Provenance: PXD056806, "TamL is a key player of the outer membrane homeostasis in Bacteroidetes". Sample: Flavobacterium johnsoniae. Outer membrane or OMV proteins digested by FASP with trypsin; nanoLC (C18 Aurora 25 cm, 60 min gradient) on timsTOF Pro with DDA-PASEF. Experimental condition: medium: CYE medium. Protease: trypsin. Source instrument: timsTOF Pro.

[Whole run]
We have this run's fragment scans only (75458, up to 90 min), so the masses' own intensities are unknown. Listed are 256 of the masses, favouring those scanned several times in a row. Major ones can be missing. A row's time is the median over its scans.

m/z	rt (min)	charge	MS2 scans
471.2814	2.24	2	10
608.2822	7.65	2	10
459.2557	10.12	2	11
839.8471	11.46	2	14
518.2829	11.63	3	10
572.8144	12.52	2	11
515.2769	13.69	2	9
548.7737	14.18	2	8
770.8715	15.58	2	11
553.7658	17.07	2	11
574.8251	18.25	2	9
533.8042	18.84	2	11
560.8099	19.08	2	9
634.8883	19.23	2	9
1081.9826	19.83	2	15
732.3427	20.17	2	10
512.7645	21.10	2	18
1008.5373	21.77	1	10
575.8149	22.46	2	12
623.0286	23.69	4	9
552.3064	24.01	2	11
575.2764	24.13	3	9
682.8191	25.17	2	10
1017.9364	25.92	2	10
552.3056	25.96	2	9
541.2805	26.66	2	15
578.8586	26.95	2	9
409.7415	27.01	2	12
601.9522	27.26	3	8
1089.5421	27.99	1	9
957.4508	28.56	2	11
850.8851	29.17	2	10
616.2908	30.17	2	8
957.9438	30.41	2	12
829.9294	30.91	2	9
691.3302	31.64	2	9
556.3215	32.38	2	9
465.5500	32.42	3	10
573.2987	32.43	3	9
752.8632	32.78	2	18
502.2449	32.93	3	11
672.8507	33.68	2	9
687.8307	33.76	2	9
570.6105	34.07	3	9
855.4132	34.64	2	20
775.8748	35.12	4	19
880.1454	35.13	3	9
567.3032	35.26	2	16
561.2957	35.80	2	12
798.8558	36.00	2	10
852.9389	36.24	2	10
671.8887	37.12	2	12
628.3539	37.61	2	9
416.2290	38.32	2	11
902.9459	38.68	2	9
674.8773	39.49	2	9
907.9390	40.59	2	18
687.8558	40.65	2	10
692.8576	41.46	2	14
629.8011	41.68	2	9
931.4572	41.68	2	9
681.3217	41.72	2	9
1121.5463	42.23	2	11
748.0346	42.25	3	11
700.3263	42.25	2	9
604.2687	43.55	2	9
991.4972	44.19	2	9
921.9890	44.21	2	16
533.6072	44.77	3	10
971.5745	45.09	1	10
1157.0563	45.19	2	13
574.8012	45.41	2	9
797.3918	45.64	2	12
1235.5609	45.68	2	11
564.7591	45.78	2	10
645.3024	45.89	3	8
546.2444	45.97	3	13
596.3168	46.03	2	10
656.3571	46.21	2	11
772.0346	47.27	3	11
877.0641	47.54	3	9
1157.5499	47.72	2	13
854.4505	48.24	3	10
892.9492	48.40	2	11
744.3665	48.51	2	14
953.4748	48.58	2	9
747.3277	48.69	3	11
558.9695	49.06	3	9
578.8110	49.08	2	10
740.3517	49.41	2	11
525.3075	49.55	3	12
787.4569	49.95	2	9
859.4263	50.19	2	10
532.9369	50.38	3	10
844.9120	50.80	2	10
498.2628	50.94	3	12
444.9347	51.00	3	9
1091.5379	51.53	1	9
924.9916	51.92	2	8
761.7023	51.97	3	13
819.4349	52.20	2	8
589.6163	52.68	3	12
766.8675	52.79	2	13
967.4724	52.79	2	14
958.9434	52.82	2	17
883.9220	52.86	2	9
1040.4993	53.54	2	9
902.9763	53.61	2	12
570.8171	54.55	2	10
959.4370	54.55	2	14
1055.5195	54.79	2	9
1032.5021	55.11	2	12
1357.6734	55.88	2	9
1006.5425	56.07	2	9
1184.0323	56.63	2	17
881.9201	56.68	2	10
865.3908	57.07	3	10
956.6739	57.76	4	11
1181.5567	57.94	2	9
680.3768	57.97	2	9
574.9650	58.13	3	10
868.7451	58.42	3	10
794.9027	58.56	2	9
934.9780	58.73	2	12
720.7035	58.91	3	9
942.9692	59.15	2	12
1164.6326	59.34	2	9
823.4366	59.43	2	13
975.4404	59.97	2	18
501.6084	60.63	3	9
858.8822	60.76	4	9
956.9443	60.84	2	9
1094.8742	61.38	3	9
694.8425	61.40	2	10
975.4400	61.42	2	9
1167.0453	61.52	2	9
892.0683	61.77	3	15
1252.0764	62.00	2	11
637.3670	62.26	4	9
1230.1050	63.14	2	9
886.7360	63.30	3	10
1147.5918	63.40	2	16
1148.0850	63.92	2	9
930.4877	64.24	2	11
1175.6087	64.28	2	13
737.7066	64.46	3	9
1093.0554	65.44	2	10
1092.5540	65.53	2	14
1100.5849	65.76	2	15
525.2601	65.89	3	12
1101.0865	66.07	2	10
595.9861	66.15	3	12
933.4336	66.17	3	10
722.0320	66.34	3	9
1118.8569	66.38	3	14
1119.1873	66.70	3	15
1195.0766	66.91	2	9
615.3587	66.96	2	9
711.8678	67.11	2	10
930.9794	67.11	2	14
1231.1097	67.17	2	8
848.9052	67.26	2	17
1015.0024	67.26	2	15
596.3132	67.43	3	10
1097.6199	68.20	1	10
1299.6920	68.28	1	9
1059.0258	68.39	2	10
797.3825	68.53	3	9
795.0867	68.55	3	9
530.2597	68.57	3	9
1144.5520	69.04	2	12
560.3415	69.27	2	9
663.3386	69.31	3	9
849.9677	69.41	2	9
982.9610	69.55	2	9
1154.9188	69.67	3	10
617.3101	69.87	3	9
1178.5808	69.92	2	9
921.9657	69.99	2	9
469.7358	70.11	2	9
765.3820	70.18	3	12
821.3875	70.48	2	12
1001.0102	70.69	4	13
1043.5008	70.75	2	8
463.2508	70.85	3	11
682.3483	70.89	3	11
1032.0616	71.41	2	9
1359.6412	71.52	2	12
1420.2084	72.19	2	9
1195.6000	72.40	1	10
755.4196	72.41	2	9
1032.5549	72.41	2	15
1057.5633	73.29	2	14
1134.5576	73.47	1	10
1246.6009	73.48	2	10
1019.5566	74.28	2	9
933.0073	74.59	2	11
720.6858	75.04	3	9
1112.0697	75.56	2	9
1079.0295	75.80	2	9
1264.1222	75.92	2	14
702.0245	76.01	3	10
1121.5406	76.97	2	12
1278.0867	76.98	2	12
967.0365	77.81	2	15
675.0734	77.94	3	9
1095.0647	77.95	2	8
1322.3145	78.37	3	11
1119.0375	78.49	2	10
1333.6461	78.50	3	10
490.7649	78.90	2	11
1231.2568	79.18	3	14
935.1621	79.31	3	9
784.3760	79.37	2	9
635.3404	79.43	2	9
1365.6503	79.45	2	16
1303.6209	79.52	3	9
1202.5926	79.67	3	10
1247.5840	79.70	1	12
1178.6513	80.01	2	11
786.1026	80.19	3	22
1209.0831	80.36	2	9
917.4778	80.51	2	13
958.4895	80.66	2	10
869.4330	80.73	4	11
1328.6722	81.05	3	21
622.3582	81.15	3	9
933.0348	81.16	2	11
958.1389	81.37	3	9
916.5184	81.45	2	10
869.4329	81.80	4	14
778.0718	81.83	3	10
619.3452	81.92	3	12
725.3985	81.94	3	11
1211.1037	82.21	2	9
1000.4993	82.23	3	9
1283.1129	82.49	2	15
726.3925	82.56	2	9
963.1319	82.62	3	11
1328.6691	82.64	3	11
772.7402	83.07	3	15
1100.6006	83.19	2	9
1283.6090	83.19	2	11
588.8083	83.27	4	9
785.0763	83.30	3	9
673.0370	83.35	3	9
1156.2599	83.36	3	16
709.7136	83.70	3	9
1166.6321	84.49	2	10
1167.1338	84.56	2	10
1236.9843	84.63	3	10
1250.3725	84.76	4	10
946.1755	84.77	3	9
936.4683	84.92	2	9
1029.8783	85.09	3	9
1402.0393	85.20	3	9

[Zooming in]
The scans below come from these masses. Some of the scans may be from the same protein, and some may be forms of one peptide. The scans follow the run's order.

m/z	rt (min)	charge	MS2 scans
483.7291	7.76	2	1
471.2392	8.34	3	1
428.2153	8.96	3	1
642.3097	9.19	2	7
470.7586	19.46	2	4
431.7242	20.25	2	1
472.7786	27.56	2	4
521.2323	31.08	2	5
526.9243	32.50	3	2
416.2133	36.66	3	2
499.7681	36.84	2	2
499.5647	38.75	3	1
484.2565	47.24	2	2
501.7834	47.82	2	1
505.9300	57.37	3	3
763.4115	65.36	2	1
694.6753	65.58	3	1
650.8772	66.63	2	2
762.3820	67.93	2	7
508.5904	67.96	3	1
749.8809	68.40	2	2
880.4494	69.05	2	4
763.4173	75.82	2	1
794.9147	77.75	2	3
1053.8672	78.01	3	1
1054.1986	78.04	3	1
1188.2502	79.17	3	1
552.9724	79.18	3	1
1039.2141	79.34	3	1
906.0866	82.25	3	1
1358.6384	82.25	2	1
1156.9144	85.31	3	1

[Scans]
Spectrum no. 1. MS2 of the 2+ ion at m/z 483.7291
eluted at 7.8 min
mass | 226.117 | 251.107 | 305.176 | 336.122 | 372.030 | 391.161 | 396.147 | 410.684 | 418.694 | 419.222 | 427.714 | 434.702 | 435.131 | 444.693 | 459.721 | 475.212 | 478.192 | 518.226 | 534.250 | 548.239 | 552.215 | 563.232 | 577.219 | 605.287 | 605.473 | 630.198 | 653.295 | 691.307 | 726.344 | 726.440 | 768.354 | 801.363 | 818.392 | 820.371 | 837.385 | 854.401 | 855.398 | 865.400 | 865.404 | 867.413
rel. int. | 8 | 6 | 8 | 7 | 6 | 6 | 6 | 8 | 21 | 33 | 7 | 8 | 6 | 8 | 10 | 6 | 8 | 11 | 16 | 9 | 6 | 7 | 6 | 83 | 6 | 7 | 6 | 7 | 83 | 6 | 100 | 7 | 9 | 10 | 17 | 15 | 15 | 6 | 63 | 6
What each peak is:
m/z 419.222: y4
m/z 534.250: y5
m/z 605.287: y6
m/z 768.354: y7
m/z 865.404: y8
m/z 548.239: b5
m/z 475.212: p-NH3 2+
m/z 518.226: internal PYADA
Hits: {"TPYADASNK": "99%"}
Source protein: IPT/TIG domain-containing protein (SAMN05444388_102527, A0A1M5JIB8)

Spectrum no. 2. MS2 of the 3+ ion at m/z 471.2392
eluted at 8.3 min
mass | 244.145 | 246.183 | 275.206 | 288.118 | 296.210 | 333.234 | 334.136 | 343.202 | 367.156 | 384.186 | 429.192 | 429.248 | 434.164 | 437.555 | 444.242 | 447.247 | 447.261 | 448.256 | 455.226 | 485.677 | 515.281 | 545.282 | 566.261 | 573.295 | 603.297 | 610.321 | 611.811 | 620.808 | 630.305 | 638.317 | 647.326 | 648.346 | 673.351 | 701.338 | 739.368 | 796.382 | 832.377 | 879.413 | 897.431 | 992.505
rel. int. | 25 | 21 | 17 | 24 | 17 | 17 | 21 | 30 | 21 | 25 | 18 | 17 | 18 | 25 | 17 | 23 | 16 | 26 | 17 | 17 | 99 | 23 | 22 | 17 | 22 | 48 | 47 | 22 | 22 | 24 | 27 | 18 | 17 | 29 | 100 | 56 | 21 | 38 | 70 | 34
What each peak is:
m/z 275.206: y2
m/z 447.261: y4
m/z 610.321: y5
m/z 739.368: y6
m/z 796.382: y7
m/z 897.431: y8
m/z 437.555: y12 3+
m/z 288.118: b3
m/z 515.281: b5
m/z 673.351: b7
m/z 429.248: y4-H2O
m/z 879.413: y8-H2O
m/z 611.811: y11-NH3 2+
m/z 647.326: y12-NH3 2+
m/z 444.242: internal DKVT
Hits: {"TADKVTGEYN[Deamidated]GKK": "75%"}
Source protein: Colicin import membrane protein (Fjoh_0540, A5FMK2), if the peptide is right

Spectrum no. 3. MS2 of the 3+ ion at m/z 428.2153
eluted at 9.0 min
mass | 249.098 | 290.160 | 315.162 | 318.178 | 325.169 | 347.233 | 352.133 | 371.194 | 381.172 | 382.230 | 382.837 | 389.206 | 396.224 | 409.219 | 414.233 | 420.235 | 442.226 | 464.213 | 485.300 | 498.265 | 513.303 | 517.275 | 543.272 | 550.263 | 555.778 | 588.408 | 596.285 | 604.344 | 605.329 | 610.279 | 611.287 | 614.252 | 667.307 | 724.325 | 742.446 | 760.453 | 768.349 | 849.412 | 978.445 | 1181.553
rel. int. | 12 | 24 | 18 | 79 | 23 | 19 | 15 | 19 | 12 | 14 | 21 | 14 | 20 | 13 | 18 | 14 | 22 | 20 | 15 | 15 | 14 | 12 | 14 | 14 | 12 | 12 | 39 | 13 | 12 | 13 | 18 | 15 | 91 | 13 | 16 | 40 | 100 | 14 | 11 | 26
What each peak is:
m/z 318.178: y3
m/z 610.279: y5
m/z 667.307: y6
m/z 768.349: y7
m/z 498.265: y9 2+
m/z 555.778: y10 2+
m/z 464.213: y4-NH3
m/z 849.412: y8-H2O
m/z 414.233: internal ADKV
Hits: {"TADKVTGEYNGK": "99%"}
Source protein: Colicin import membrane protein (Fjoh_0540, A5FMK2)

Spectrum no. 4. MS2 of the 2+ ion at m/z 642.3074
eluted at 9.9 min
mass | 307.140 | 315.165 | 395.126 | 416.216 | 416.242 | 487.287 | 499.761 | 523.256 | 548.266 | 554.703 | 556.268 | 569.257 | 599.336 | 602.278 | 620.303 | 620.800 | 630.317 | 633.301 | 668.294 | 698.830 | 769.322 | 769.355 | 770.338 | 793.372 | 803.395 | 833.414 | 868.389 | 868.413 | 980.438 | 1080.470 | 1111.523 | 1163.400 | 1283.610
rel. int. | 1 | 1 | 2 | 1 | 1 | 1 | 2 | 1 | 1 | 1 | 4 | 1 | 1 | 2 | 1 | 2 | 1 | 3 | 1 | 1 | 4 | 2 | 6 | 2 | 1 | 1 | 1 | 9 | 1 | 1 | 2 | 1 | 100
Relative to scan 3, this peptide measures about 0.98 Da heavier. Moved by the same mass, divided by the ion's charge: scan 3's y6 to 668.294, y7 to 769.322, y10 2+ to 556.268.
What each peak is:
m/z 668.294: y6
m/z 769.322: y7
m/z 868.413: y8
m/z 1111.523: y10
m/z 556.268: y10 2+
m/z 416.216: b4
m/z 1080.470: b10
m/z 569.257: b11 2+
m/z 633.301: p-H2O 2+
m/z 1283.610: p
Hits: {"TADKVTGEYN[Deamidated]GK": "80%"}
Source protein: Colicin import membrane protein (Fjoh_0540, A5FMK2), if the peptide is right

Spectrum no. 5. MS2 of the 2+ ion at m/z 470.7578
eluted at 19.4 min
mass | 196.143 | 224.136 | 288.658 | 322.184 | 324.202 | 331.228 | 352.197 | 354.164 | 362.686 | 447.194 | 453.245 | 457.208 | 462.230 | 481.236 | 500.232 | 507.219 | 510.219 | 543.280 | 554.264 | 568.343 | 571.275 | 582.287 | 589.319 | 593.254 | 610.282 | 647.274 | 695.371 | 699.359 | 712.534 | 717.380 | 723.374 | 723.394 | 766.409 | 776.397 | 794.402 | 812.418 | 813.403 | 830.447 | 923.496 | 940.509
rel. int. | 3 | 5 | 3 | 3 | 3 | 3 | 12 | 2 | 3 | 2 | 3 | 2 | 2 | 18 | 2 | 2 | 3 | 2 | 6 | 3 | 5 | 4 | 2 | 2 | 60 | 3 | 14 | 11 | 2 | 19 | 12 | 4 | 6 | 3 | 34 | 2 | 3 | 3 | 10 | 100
What each peak is:
m/z 331.228: y3
m/z 481.236: b4
m/z 610.282: b5
m/z 723.374: b6
m/z 794.402: b7
m/z 776.397: b7-H2O
m/z 453.245: a4
m/z 582.287: a5
m/z 695.371: a6
m/z 766.409: a7
m/z 940.509: p
m/z 352.197: internal HTL
Hits: {"EHTLEIAK": "75%"}
Source protein: Uncharacterized protein (SAMN05444388_10421, A0A1M5M1R4), if the peptide is right

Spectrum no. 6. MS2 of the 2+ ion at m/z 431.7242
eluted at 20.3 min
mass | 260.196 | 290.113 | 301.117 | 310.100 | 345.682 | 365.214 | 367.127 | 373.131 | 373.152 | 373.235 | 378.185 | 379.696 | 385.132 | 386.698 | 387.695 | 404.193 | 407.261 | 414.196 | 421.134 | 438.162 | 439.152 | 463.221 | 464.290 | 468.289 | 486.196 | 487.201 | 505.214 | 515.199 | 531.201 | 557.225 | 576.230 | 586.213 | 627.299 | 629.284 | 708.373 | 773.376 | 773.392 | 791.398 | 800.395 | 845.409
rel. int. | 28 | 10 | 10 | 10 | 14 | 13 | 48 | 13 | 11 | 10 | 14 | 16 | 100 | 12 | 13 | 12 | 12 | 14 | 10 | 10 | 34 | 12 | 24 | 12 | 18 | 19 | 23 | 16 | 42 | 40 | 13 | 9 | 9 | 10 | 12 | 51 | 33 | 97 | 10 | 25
What each peak is: none
Hits: unknown

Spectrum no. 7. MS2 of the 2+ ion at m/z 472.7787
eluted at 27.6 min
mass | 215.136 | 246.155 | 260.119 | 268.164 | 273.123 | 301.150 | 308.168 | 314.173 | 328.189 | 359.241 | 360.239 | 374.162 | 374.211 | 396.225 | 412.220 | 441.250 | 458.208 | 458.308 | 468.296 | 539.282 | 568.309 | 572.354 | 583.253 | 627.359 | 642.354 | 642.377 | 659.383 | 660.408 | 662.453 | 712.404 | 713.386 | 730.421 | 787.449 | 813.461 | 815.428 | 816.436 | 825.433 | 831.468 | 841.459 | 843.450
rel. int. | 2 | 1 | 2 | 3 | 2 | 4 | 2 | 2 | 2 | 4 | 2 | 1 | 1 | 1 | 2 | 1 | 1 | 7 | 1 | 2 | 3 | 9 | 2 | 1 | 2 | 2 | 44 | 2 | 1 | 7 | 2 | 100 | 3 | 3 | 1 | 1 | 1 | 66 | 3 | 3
What each peak is:
m/z 246.155: y2
m/z 359.241: y3
m/z 458.308: y4
m/z 572.354: y5
m/z 659.383: y6
m/z 730.421: y7
m/z 831.468: y8
m/z 215.136: b2
m/z 642.354: y6-NH3
m/z 712.404: y7-H2O
m/z 713.386: y7-NH3
m/z 813.461: y8-H2O
m/z 268.164: b3-H2O
m/z 568.309: b6-H2O
m/z 301.150: internal SNV
Hits: {"ITASNVIAR": "99%"}
Source protein: DNA-directed RNA polymerase subunit beta (rpoB, A5FIJ3)

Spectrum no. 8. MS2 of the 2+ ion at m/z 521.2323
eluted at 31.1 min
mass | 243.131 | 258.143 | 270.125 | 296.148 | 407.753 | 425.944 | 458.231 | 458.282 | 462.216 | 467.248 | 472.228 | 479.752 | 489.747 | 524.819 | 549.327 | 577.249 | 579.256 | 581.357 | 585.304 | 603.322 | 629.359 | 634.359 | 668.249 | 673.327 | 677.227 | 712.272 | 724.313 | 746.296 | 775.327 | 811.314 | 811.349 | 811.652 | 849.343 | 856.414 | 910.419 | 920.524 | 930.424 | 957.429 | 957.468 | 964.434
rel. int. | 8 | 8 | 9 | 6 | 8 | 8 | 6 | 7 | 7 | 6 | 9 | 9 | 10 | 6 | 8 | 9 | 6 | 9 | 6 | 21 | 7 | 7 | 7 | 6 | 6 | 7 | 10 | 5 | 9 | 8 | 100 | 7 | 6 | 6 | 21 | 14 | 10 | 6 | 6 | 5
What each peak is:
m/z 462.216: y4
m/z 577.249: y5
m/z 724.313: y6
m/z 811.349: y7
m/z 910.419: y8
m/z 258.143: y2-H2O
Hits: {"MVSFDADEK": "99%"}
Source protein: DNA-directed RNA polymerase subunit beta (rpoB, A5FIJ3)

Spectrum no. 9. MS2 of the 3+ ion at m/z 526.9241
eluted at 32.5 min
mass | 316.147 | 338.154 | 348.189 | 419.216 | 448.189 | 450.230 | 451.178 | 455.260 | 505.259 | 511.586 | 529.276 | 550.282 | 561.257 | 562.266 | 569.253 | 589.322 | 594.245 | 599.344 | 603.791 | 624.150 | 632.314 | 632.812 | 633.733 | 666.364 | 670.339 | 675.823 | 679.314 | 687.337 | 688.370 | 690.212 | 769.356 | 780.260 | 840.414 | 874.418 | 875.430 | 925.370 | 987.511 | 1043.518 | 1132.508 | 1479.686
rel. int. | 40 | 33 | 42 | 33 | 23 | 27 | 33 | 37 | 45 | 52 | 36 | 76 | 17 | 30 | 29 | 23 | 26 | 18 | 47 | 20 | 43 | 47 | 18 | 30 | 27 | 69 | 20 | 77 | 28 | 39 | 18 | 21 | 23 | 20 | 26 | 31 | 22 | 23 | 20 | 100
What each peak is:
m/z 348.189: y4
m/z 550.282: y6
m/z 687.337: y7
m/z 603.791: y11 2+
m/z 632.314: y12 2+
m/z 675.823: y13 2+
m/z 1479.686: y14
m/z 316.147: b3
m/z 874.418: b8-H2O
m/z 679.314: b13-H2O 2+
m/z 632.812: y12 2+ isotope
Hits: {"VESGGYIWHTTGSGK": "99%"}
Source protein: Type I restriction enzyme endonuclease subunit (Fjoh_4396, A5FBL4)

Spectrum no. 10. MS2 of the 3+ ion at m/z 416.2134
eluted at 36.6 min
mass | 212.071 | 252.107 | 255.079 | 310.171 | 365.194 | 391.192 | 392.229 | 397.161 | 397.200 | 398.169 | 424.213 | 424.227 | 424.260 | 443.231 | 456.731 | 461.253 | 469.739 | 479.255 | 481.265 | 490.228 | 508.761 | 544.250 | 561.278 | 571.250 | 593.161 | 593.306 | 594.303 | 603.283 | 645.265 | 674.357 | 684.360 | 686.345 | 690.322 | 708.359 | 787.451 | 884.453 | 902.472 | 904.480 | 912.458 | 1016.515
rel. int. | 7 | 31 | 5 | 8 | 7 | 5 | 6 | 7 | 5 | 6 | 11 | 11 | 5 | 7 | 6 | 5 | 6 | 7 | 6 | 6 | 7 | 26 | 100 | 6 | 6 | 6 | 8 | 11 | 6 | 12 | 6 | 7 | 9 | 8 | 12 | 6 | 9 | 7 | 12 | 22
What each peak is:
m/z 310.171: y2
m/z 424.213: y3
m/z 561.278: y4
m/z 674.357: y5
m/z 787.451: y6
m/z 902.472: y7
m/z 1016.515: y8
m/z 508.761: y8 2+
m/z 686.345: b6
m/z 544.250: y4-NH3
m/z 884.453: y7-H2O
m/z 443.231: y7-NH3 2+
m/z 252.107: internal HN
m/z 365.194: internal IHN
Hits: {"MVNDLIHNYK": "99%"}
Source protein: DNA-directed RNA polymerase subunit beta (rpoB, A5FIJ3)

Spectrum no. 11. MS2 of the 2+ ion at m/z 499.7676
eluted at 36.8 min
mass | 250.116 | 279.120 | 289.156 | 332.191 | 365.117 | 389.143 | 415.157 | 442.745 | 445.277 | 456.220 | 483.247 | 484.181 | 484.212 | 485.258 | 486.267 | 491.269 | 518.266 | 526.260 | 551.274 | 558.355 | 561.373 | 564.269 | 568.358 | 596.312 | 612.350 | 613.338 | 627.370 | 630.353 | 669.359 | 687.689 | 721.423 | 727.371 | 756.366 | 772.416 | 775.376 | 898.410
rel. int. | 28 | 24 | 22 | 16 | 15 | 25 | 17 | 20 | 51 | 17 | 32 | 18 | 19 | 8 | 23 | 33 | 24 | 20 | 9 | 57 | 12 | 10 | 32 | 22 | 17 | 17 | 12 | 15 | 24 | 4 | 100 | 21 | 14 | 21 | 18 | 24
What each peak is:
m/z 332.191: y3
m/z 445.277: y4
m/z 558.355: y5
m/z 721.423: y6
m/z 442.745: y7 2+
m/z 250.116: a2
Hits: {"NYYIIQGK": "99%"}
Source protein: IPT/TIG domain-containing protein (SAMN05444388_102527, A0A1M5JIB8)

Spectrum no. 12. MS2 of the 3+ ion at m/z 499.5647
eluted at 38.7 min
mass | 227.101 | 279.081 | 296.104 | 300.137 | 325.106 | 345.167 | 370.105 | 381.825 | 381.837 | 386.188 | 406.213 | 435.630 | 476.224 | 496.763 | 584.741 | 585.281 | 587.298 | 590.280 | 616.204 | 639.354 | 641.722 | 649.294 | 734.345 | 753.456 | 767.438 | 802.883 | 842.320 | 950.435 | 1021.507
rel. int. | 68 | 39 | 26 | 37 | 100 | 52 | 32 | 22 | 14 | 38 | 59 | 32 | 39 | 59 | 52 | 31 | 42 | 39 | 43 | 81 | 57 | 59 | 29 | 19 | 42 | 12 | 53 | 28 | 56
What each peak is:
m/z 639.354: y5
m/z 587.298: y9 2+
m/z 616.204: b4
m/z 496.763: y8-H2O 2+
m/z 296.104: a2
Hits: {"C[Carbamidomethyl]YYEELNHLQK": "90%"}
Source protein: Type I restriction enzyme endonuclease subunit (Fjoh_4396, A5FBL4)

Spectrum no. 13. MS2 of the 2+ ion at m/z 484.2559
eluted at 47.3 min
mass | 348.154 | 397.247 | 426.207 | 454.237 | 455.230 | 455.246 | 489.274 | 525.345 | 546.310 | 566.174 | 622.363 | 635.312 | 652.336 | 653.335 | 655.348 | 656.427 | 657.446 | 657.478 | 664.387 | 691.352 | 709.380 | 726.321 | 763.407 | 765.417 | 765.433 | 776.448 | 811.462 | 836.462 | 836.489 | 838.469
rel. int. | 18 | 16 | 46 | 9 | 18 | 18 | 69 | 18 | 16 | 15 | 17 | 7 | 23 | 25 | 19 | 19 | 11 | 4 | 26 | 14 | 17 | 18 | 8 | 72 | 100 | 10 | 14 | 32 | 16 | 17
What each peak is:
m/z 489.274: y4
m/z 652.336: y5
m/z 765.433: y6
m/z 836.462: y7
m/z 635.312: y5-NH3
Hits: {"MALYNLSR": "99%"}
Source protein: Hypothetical lipoprotein (Fjoh_1351, A5FK82)

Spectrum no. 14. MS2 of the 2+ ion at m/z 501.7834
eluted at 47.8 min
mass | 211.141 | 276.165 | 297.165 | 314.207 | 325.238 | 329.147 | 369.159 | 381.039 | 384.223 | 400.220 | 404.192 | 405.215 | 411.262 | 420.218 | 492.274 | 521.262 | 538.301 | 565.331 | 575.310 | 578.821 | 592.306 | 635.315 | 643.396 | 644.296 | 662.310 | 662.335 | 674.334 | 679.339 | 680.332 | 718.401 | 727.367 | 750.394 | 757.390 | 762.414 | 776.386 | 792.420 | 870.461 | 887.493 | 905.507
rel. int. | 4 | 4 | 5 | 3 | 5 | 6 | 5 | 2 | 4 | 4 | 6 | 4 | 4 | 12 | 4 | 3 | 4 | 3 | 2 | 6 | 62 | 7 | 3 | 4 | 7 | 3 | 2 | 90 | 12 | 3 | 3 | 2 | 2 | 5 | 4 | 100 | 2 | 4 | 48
What each peak is:
m/z 276.165: y2
m/z 420.218: y4
m/z 521.262: y5
m/z 592.306: y6
m/z 679.339: y7
m/z 792.420: y8
m/z 905.507: y9
m/z 211.141: b2
m/z 411.262: b4
m/z 662.310: y7-NH3
m/z 887.493: y9-H2O
m/z 565.331: b6-H2O
m/z 314.207: internal LIS
Hits: {"PLISATGSTR": "99%"}
Source protein: aldehyde dehydrogenase (NAD(+)) (SAMN05444388_101725, A0A1M6QA88)

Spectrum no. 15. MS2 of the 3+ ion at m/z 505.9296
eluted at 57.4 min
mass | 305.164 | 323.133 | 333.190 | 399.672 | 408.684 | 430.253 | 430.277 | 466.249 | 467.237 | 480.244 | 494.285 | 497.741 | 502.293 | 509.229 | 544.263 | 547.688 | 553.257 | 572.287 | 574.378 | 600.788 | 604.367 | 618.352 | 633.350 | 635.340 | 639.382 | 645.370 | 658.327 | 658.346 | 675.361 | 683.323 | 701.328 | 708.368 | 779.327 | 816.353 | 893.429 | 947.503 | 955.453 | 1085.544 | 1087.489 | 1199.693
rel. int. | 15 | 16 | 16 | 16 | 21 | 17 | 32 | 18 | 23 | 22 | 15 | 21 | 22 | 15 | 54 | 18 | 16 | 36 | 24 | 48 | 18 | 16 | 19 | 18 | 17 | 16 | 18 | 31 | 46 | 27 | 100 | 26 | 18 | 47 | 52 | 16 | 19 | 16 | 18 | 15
What each peak is:
m/z 430.277: y4
m/z 675.361: y7
m/z 893.429: y9
m/z 544.263: y11 2+
m/z 955.453: b10
m/z 658.327: y7-NH3
Hits: {"TTILGHSMGGMLAAR": "90%"}
Source protein: Peptidase family S33-like protein (Fjoh_2626, A5FGM2)

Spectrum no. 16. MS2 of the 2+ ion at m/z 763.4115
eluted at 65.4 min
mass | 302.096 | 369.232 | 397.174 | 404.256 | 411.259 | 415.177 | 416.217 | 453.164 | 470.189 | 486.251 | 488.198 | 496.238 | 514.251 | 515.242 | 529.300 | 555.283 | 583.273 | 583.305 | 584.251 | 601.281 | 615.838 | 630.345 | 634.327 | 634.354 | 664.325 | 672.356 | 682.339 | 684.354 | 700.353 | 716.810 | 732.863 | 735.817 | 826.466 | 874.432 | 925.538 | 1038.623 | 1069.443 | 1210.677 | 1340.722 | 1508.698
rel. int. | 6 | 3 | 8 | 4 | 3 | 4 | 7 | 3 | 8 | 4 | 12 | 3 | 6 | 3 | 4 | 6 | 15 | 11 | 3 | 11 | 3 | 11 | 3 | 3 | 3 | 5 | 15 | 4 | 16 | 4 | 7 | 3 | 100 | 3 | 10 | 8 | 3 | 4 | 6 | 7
What each peak is:
m/z 416.217: y4
m/z 529.300: y5
m/z 630.345: y6
m/z 826.466: y8
m/z 925.538: y9
m/z 1038.623: y10
m/z 1210.677: y12
m/z 488.198: b5
m/z 601.281: b6
m/z 700.353: b7
m/z 470.189: b5-H2O
m/z 583.273: b6-H2O
m/z 682.339: b7-H2O
m/z 672.356: a7
m/z 411.259: internal PVTI
Hits: {"SVEGDLVPVTIGDPK": "99%"}
Source protein: IPT/TIG domain-containing protein (SAMN05444388_102527, A0A1M5JIB8)

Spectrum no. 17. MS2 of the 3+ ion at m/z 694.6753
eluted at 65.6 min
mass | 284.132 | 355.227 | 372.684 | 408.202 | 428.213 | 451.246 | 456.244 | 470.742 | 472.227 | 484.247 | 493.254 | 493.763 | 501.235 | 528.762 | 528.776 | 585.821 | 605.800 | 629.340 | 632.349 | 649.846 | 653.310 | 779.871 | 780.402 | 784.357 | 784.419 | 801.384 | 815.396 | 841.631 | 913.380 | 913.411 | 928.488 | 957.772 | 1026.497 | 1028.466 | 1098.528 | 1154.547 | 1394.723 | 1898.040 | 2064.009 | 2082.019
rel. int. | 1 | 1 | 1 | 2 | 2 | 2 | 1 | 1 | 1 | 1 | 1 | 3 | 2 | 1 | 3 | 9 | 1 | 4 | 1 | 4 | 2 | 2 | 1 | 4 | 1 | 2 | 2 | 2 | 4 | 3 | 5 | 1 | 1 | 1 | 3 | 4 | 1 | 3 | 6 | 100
What each peak is:
m/z 653.310: y5
m/z 784.357: y6
m/z 913.411: y7
m/z 1026.497: y8
m/z 1154.547: y10
m/z 501.235: b4
m/z 629.340: b5
m/z 372.684: b6 2+
m/z 815.396: b7
m/z 408.202: b7 2+
m/z 928.488: b8
m/z 493.254: b9 2+
m/z 528.776: b10 2+
m/z 649.846: b12 2+
m/z 779.871: b14 2+
m/z 484.247: b9-H2O 2+
m/z 2082.019: p
Hits: {"RTQDKDALGALEMEFETK": "99%"}
Source protein: DNA-directed RNA polymerase subunit beta (rpoB, A5FIJ3)

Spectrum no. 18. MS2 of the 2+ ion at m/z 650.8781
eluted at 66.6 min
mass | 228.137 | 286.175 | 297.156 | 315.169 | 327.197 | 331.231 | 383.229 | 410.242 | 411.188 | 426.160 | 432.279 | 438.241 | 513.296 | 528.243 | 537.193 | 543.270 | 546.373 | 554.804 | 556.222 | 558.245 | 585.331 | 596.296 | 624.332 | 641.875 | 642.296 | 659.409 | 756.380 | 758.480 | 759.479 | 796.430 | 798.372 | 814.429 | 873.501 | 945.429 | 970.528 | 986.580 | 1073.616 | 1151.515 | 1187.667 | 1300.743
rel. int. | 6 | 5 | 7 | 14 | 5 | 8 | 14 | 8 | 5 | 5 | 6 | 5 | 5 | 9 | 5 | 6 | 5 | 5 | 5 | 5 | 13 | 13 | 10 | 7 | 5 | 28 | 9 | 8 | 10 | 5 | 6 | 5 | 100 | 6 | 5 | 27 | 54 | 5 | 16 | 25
What each peak is:
m/z 331.231: y3
m/z 432.279: y4
m/z 659.409: y6
m/z 758.480: y7
m/z 873.501: y8
m/z 986.580: y9
m/z 1073.616: y10
m/z 1187.667: y11
m/z 228.137: b2
m/z 315.169: b3
m/z 543.270: b5
m/z 756.380: b7
m/z 970.528: b9
m/z 585.331: y11-H2O 2+
m/z 297.156: b3-H2O
m/z 410.242: b4-H2O
m/z 624.332: b6-H2O
m/z 641.875: p-H2O 2+
m/z 1300.743: p
m/z 286.175: internal ITA
Hits: {"LNSIDVNITALK": "99%"}
Source protein: Adhesin domain-containing protein (Fjoh_2750, A5FGA4)

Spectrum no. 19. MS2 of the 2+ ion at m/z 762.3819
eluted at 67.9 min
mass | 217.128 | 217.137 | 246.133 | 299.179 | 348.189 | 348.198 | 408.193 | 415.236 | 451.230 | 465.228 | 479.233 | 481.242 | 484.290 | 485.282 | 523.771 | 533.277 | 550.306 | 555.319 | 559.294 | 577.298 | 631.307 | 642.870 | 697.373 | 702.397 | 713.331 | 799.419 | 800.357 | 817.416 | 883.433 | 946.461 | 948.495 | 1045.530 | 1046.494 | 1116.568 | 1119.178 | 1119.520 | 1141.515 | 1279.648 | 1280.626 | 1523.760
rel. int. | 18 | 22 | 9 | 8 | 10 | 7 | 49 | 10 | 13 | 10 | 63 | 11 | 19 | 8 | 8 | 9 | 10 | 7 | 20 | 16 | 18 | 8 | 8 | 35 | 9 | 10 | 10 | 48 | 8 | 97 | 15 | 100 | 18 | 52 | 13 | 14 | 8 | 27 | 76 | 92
What each peak is:
m/z 484.290: y4
m/z 555.319: y5
m/z 702.397: y6
m/z 817.416: y7
m/z 946.461: y8
m/z 1045.530: y9
m/z 1116.568: y10
m/z 1279.648: y11
m/z 408.193: b3
m/z 479.233: b4
m/z 799.419: y7-H2O
m/z 465.228: y8-NH3 2+
m/z 631.307: y11-H2O 2+
m/z 217.137: a2
m/z 1523.760: p
m/z 348.189: internal LYA
Hits: {"MLYAVEDFAHLSK": "99%"}
Source protein: DNA-directed RNA polymerase subunit beta (rpoB, A5FIJ3)

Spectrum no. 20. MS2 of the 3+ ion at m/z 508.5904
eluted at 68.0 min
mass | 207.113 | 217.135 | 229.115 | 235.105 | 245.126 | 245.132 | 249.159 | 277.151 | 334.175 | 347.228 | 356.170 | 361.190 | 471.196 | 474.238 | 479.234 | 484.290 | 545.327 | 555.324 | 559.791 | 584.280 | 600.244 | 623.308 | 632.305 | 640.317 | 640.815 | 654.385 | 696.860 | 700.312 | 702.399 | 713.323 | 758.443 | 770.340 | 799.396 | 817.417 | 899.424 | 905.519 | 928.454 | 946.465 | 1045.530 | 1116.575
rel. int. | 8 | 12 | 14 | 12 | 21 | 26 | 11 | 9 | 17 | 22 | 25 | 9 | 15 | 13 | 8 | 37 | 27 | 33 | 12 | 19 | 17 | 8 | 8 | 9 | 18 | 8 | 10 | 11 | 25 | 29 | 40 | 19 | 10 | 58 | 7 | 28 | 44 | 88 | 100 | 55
Same neutral mass as scan 19, in a different charge state and at about the same time. Recurring here: scan 19's b4, y4, y5, y6, y7, y8, y9 and y10.
What each peak is:
m/z 347.228: y3
m/z 484.290: y4
m/z 555.324: y5
m/z 702.399: y6
m/z 817.417: y7
m/z 946.465: y8
m/z 1045.530: y9
m/z 1116.575: y10
m/z 640.317: y11 2+
m/z 696.860: y12 2+
m/z 245.132: b2
m/z 479.234: b4
m/z 799.396: y7-H2O
m/z 928.454: y8-H2O
m/z 217.135: a2
m/z 334.175: internal YAV
m/z 356.170: internal FAH
m/z 471.196: internal DFAH
Hits: {"MLYAVEDFAHLSK": "99%"}
Source protein: DNA-directed RNA polymerase subunit beta (rpoB, A5FIJ3)

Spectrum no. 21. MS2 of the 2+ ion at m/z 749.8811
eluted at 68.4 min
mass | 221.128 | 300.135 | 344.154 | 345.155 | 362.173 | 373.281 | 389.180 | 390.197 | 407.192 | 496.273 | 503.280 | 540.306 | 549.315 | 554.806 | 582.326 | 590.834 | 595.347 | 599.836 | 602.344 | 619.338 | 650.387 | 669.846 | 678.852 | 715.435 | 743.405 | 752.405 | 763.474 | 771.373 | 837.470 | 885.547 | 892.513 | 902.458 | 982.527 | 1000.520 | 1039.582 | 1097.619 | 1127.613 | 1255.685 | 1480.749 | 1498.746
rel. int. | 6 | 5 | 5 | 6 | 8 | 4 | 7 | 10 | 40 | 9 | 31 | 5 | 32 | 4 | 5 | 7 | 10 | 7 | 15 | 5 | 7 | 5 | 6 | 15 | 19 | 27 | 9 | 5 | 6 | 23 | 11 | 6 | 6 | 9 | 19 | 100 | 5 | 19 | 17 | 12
What each peak is:
m/z 373.281: y3
m/z 650.387: y5
m/z 763.474: y6
m/z 892.513: y7
m/z 1039.582: y8
m/z 554.806: y9-H2O 2+
m/z 1498.746: p
Hits: {"GSNNSFEINYIIK": "90%"}
Source protein: Adhesin domain-containing protein (Fjoh_2750, A5FGA4)

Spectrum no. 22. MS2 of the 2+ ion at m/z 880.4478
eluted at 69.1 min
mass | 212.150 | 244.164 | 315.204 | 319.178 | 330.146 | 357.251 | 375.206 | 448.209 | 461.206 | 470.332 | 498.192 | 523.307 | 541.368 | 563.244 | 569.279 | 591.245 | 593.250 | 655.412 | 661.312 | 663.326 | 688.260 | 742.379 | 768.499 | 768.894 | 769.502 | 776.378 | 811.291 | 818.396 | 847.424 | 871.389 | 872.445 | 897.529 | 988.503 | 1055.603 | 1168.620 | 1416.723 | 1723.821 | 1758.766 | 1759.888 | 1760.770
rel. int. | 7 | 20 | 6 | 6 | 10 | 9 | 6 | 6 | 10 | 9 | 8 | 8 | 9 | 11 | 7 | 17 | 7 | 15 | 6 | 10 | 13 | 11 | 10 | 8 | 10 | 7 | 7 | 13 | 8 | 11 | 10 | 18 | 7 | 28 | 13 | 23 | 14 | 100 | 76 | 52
What each peak is:
m/z 244.164: y2
m/z 357.251: y3
m/z 470.332: y4
m/z 541.368: y5
m/z 655.412: y6
m/z 768.499: y7
m/z 897.529: y8
m/z 1055.603: y10
m/z 742.379: y14 2+
m/z 591.245: b5
m/z 330.146: b3-H2O
m/z 688.260: b6-NH3
m/z 563.244: a5
m/z 1759.888: p
Hits: {"EFANENGTELNAILPK": "99%"}
Source protein: Type I restriction enzyme endonuclease subunit (Fjoh_4396, A5FBL4)

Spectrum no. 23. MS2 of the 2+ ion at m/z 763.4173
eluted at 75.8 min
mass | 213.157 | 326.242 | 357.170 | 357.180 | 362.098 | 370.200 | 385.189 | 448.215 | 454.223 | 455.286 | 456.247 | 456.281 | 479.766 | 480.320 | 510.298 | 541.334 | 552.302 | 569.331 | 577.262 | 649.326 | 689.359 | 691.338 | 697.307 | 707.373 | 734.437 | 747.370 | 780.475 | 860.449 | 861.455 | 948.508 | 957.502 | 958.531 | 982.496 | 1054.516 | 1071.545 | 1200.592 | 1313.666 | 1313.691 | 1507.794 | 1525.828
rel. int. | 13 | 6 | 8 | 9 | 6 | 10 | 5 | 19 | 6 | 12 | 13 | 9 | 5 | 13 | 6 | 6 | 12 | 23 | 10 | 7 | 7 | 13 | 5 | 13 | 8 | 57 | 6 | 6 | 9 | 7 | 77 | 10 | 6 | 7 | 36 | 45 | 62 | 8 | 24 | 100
What each peak is:
m/z 448.215: y3
m/z 577.262: y4
m/z 747.370: y6
m/z 860.449: y7
m/z 957.502: y8
m/z 1071.545: y9
m/z 1200.592: y10
m/z 1313.666: y11
m/z 213.157: b2
m/z 326.242: b3
m/z 455.286: b4
m/z 569.331: b5
m/z 1054.516: y9-NH3
m/z 552.302: b5-NH3
m/z 541.334: a5
m/z 1525.828: p
m/z 456.247: internal VLEN
Hits: {"LVLENPIGLEDWK": "99%"}
Source protein: Peptidase family S33-like protein (Fjoh_2626, A5FGM2)

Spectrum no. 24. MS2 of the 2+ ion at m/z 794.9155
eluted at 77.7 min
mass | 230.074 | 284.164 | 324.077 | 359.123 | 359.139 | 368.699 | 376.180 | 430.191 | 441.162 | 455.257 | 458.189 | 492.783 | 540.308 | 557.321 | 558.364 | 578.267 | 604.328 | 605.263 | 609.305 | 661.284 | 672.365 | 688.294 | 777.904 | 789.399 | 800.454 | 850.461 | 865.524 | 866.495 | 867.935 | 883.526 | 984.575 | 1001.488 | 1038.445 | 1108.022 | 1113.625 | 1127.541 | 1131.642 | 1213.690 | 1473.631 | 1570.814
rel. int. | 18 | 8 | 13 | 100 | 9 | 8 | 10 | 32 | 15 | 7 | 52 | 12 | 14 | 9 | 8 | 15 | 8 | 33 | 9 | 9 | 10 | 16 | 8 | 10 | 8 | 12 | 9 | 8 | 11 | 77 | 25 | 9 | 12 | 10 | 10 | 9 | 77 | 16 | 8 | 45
What each peak is:
m/z 558.364: y5
m/z 883.526: y8
m/z 984.575: y9
m/z 492.783: y9 2+
m/z 1131.642: y10
m/z 230.074: b2
m/z 359.123: b3
m/z 458.189: b4
m/z 605.263: b5
m/z 865.524: y8-H2O
m/z 866.495: y8-NH3
m/z 1113.625: y10-H2O
m/z 557.321: y10-H2O 2+
m/z 1213.690: y11-NH3
m/z 441.162: b4-NH3
m/z 688.294: b6-H2O
m/z 1127.541: b10-NH3
m/z 430.191: a4
Hits: {"DNEVFTPIDLINAK": "90%"}
Source protein: DNA-directed RNA polymerase subunit beta (rpoB, A5FIJ3)

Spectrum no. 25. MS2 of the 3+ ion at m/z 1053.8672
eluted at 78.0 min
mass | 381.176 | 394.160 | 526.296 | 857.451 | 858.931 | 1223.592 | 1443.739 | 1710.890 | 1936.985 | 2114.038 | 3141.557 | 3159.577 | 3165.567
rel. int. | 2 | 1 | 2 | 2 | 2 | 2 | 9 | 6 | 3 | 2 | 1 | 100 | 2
What each peak is:
m/z 526.296: y4
m/z 1443.739: y12
m/z 1710.890: y15
m/z 1936.985: y17
m/z 394.160: b3
m/z 1223.592: b11
m/z 858.931: b16 2+
m/z 3159.577: p
Hits: {"TYEAIVKGETMPEPGLPESFNVLMHELK": "60%"}
Source protein: DNA-directed RNA polymerase subunit beta (rpoB, A5FIJ3), if the peptide is right

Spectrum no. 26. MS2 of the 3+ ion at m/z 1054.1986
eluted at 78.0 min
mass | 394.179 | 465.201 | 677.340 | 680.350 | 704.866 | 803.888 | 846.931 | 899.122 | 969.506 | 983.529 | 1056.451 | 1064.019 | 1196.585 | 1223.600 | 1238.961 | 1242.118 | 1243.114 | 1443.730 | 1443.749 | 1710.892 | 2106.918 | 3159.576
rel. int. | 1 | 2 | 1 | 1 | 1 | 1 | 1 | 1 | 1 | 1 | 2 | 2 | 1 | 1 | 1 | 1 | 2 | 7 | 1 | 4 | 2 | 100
What each peak is:
m/z 983.529: y8
m/z 1443.730: y12
m/z 1710.892: y15
m/z 1242.118: y22 2+
m/z 465.201: b4
m/z 1223.600: b11
m/z 846.931: y15-H2O 2+
m/z 1243.114: b23-H2O 2+
m/z 3159.576: p
Hits: {"TYEAIVKGETMPEPGLPESFNVLMHELK picked at isotope +1": "60%"}
Source protein: DNA-directed RNA polymerase subunit beta (rpoB, A5FIJ3), if the peptide is right

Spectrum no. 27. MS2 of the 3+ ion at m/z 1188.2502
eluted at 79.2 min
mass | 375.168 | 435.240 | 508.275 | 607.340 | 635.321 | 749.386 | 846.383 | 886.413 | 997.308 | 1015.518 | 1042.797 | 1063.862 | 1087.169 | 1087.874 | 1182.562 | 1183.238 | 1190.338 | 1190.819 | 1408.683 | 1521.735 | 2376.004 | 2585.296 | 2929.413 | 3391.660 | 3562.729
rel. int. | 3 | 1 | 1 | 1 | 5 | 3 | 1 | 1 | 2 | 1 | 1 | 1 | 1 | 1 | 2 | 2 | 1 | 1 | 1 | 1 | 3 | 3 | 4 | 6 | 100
What each peak is:
m/z 749.386: y13 2+
m/z 2585.296: y23
m/z 375.168: b4
m/z 635.321: b6
m/z 1521.735: b28 2+
m/z 846.383: b8-NH3
m/z 1182.562: p-NH3 3+
m/z 3562.729: p
Hits: {"ATMAFINNDPQIYDATSIVTSLDKSESEQVFK": "60%"}
Source protein: Amino acid permease-associated region (Fjoh_2130, A5FI07), if the peptide is right

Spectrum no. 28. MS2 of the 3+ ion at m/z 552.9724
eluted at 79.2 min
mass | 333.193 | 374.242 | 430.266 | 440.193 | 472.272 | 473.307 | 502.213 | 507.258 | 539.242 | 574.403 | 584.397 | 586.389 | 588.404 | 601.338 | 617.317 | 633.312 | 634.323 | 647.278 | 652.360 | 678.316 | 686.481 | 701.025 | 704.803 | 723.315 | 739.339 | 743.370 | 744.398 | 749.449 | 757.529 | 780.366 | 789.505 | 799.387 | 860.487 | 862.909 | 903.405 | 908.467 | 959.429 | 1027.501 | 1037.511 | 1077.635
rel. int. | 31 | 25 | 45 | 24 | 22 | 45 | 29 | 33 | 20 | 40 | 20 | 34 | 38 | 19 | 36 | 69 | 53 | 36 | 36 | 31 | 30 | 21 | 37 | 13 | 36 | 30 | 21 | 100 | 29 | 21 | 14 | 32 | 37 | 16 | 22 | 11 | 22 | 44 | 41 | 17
What each peak is:
m/z 374.242: y3
m/z 473.307: y4
m/z 586.389: y5
m/z 749.449: y6
m/z 908.467: b7
m/z 860.487: y7-NH3
Hits: {"KEFDIFQYLVLNK": "90%"}
Source protein: DNA-binding response regulator, OmpR family, contains REC and winged-helix (WHTH) domain (SAMN05444388_101308, A0A1M6RA59)

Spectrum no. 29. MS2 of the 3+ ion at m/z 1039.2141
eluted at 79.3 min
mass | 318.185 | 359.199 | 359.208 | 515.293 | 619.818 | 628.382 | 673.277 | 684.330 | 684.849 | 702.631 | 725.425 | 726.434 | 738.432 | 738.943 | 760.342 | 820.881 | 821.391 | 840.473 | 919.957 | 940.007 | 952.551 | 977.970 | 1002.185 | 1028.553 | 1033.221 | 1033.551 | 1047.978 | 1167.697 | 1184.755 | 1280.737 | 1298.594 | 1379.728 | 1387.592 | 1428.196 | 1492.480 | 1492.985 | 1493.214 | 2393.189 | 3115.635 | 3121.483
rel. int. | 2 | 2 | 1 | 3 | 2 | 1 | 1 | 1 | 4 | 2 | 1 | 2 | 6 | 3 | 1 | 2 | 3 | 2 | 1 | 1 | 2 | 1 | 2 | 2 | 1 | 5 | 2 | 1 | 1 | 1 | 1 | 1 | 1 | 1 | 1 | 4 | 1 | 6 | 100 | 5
What each peak is:
m/z 359.208: y3
m/z 515.293: y5
m/z 628.382: y6
m/z 725.425: y7
m/z 952.551: y9
m/z 738.432: y14 2+
m/z 318.185: b5 2+
m/z 619.818: b10 2+
m/z 684.330: b11 2+
m/z 820.881: b14 2+
m/z 1033.221: p-H2O 3+
m/z 1033.551: p-NH3 3+
Hits: {"IVRHEDMPFLEDGTPVDIVLNPLGVPSR": "90%"}
Source protein: DNA-directed RNA polymerase subunit beta (rpoB, A5FIJ3)

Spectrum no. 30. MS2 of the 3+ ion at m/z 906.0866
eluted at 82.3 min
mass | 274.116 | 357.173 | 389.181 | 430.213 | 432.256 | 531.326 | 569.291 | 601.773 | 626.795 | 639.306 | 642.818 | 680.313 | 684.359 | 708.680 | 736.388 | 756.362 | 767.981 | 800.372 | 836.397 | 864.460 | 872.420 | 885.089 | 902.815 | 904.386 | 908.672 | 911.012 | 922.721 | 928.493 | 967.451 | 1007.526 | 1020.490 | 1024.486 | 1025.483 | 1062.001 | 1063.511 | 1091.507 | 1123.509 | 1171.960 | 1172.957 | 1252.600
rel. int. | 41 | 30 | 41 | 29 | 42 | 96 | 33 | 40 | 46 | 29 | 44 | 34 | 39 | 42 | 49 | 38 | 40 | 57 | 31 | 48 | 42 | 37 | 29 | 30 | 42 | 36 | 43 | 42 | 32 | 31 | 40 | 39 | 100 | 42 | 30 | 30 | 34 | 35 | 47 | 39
What each peak is:
m/z 432.256: y4
m/z 531.326: y5
m/z 864.460: y8
m/z 1024.486: y9
m/z 569.291: y10 2+
m/z 1252.600: y11
m/z 1091.507: b10
m/z 1063.511: a10
Hits: {"SLQEGYGEVQEMIDIC[Carbamidomethyl]DFAVGLSR": "90%"}
Source protein: aldehyde dehydrogenase (NAD(+)) (SAMN05444388_101725, A0A1M6QA88)

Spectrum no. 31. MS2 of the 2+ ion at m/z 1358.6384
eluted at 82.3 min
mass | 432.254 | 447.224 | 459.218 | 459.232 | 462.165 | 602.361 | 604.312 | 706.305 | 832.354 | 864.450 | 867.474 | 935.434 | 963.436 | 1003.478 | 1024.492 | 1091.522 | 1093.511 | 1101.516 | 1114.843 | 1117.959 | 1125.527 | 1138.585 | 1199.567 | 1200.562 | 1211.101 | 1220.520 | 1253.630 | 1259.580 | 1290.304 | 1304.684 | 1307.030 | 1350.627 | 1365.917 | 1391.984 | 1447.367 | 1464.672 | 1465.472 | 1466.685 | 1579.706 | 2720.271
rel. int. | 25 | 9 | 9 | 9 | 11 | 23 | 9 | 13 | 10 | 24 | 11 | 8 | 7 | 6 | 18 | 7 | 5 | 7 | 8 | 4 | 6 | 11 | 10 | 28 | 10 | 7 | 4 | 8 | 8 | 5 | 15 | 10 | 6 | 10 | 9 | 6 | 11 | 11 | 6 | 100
Same neutral mass as scan 30, in a different charge state and at about the same time. The peaks in common include scan 30's b10, y4, y8 and y9.
What each peak is:
m/z 432.254: y4
m/z 602.361: y6
m/z 864.450: y8
m/z 1024.492: y9
m/z 1101.516: y19 2+
m/z 963.436: b9
m/z 1091.522: b10
m/z 1220.520: b11
m/z 1464.672: b13
m/z 1579.706: b14
Hits: {"SLQEGYGEVQEMIDIC[Carbamidomethyl]DFAVGLSR": "90%"}
Source protein: aldehyde dehydrogenase (NAD(+)) (SAMN05444388_101725, A0A1M6QA88)

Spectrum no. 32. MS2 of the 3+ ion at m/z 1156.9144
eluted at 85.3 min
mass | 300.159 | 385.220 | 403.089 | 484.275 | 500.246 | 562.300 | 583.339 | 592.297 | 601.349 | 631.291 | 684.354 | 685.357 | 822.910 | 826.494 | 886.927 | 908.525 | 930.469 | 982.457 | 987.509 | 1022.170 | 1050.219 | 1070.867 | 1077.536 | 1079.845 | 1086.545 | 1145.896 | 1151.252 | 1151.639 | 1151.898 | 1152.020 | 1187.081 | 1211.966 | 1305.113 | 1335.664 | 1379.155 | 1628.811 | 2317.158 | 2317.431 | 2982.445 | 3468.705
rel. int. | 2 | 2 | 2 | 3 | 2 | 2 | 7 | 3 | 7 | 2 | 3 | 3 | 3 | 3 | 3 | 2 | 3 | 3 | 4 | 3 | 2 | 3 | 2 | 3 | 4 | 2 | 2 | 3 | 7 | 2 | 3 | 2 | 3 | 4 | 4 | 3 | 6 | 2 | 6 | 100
What each peak is:
m/z 385.220: y3
m/z 908.525: y8
m/z 562.300: y10 2+
m/z 822.910: y14 2+
m/z 886.927: y15 2+
m/z 930.469: y16 2+
m/z 1187.081: y21 2+
m/z 601.349: b6
m/z 583.339: b6-H2O
m/z 1151.252: p-NH3 3+
m/z 3468.705: p
Hits: {"TLSSVINSFFGTNQLSQFMDQTNPLAEITHK": "90%"}
Source protein: DNA-directed RNA polymerase subunit beta (rpoB, A5FIJ3)

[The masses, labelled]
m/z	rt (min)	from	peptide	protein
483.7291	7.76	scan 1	TPYADASNK	IPT/TIG domain-containing protein (A0A1M5JIB8)
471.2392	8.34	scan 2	TADKVTGEYN[Deamidated]GKK (uncertain)	Colicin import membrane protein (A5FMK2), if the peptide is right
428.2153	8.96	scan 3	TADKVTGEYNGK	Colicin import membrane protein (A5FMK2)
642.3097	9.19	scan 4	TADKVTGEYN[Deamidated]GK (uncertain)	Colicin import membrane protein (A5FMK2), if the peptide is right
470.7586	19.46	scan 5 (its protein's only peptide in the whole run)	EHTLEIAK (uncertain)	Uncharacterized protein (A0A1M5M1R4), if the peptide is right (rests on one peptide)
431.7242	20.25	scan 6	no label	-
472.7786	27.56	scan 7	ITASNVIAR	rpoB
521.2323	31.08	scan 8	MVSFDADEK	rpoB
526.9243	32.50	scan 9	VESGGYIWHTTGSGK	Type I restriction enzyme endonuclease subunit (A5FBL4)
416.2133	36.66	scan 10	MVNDLIHNYK	rpoB
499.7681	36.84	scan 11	NYYIIQGK	IPT/TIG domain-containing protein (A0A1M5JIB8)
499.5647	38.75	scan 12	C[Carbamidomethyl]YYEELNHLQK	Type I restriction enzyme endonuclease subunit (A5FBL4)
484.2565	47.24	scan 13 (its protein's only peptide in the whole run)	MALYNLSR	Hypothetical lipoprotein (A5FK82) (rests on one peptide)
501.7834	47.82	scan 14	PLISATGSTR	aldehyde dehydrogenase (NAD(+)) (A0A1M6QA88)
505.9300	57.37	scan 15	TTILGHSMGGMLAAR	Peptidase family S33-like protein (A5FGM2)
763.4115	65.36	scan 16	SVEGDLVPVTIGDPK	IPT/TIG domain-containing protein (A0A1M5JIB8)
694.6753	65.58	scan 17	RTQDKDALGALEMEFETK	rpoB
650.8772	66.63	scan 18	LNSIDVNITALK	Adhesin domain-containing protein (A5FGA4)
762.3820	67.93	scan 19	MLYAVEDFAHLSK	rpoB
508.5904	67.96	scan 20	MLYAVEDFAHLSK	rpoB
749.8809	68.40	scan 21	GSNNSFEINYIIK	Adhesin domain-containing protein (A5FGA4)
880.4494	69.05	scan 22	EFANENGTELNAILPK	Type I restriction enzyme endonuclease subunit (A5FBL4)
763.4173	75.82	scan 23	LVLENPIGLEDWK	Peptidase family S33-like protein (A5FGM2)
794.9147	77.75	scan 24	DNEVFTPIDLINAK	rpoB
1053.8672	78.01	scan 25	TYEAIVKGETMPEPGLPESFNVLMHELK (uncertain)	rpoB, if the peptide is right
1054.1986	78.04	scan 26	TYEAIVKGETMPEPGLPESFNVLMHELK picked at isotope +1 (uncertain)	rpoB, if the peptide is right
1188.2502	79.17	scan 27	ATMAFINNDPQIYDATSIVTSLDKSESEQVFK (uncertain)	Amino acid permease-associated region (A5FI07), if the peptide is right
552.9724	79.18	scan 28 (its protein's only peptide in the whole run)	KEFDIFQYLVLNK	DNA-binding response regulator, OmpR family, contains REC and winged-helix (WHTH) domain (A0A1M6RA59) (rests on one peptide)
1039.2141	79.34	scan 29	IVRHEDMPFLEDGTPVDIVLNPLGVPSR	rpoB
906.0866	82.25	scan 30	SLQEGYGEVQEMIDIC[Carbamidomethyl]DFAVGLSR	aldehyde dehydrogenase (NAD(+)) (A0A1M6QA88)
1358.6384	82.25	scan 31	SLQEGYGEVQEMIDIC[Carbamidomethyl]DFAVGLSR	aldehyde dehydrogenase (NAD(+)) (A0A1M6QA88)
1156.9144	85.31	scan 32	TLSSVINSFFGTNQLSQFMDQTNPLAEITHK	rpoB

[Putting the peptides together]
- Scans 1, 11 and 16: 3 peptides of IPT/TIG domain-containing protein (SAMN05444388_102527, A0A1M5JIB8). These scans cover residues 46-68 and 103-111 of its 345 residues.
- Scans 7, 8, 10, 17, 19, 20, 24, 29 and 32: 8 peptides of DNA-directed RNA polymerase subunit beta (rpoB, A5FIJ3). These scans cover residues 443-487, 591-599, 706-714, 909-926, 969-981, 993-1002 and 1062-1089 of its 1270 residues. Scans 25 and 26 may belong here too.
- Scans 9, 12 and 22: 3 peptides of Type I restriction enzyme endonuclease subunit (Fjoh_4396, A5FBL4). These scans cover residues 304-318, 558-568 and 990-1005 of its 1038 residues.
- Scans 14, 30 and 31: 2 peptides of aldehyde dehydrogenase (NAD(+)) (SAMN05444388_101725, A0A1M6QA88). These scans cover residues 112-135 and 241-250 of its 517 residues.
- Scans 15 and 23: 2 peptides of Peptidase family S33-like protein (Fjoh_2626, A5FGM2). These scans cover residues 134-148 and 160-172 of its 330 residues.
- Scans 18 and 21: 2 peptides of Adhesin domain-containing protein (Fjoh_2750, A5FGA4). These scans cover residues 83-94 and 112-124 of its 352 residues.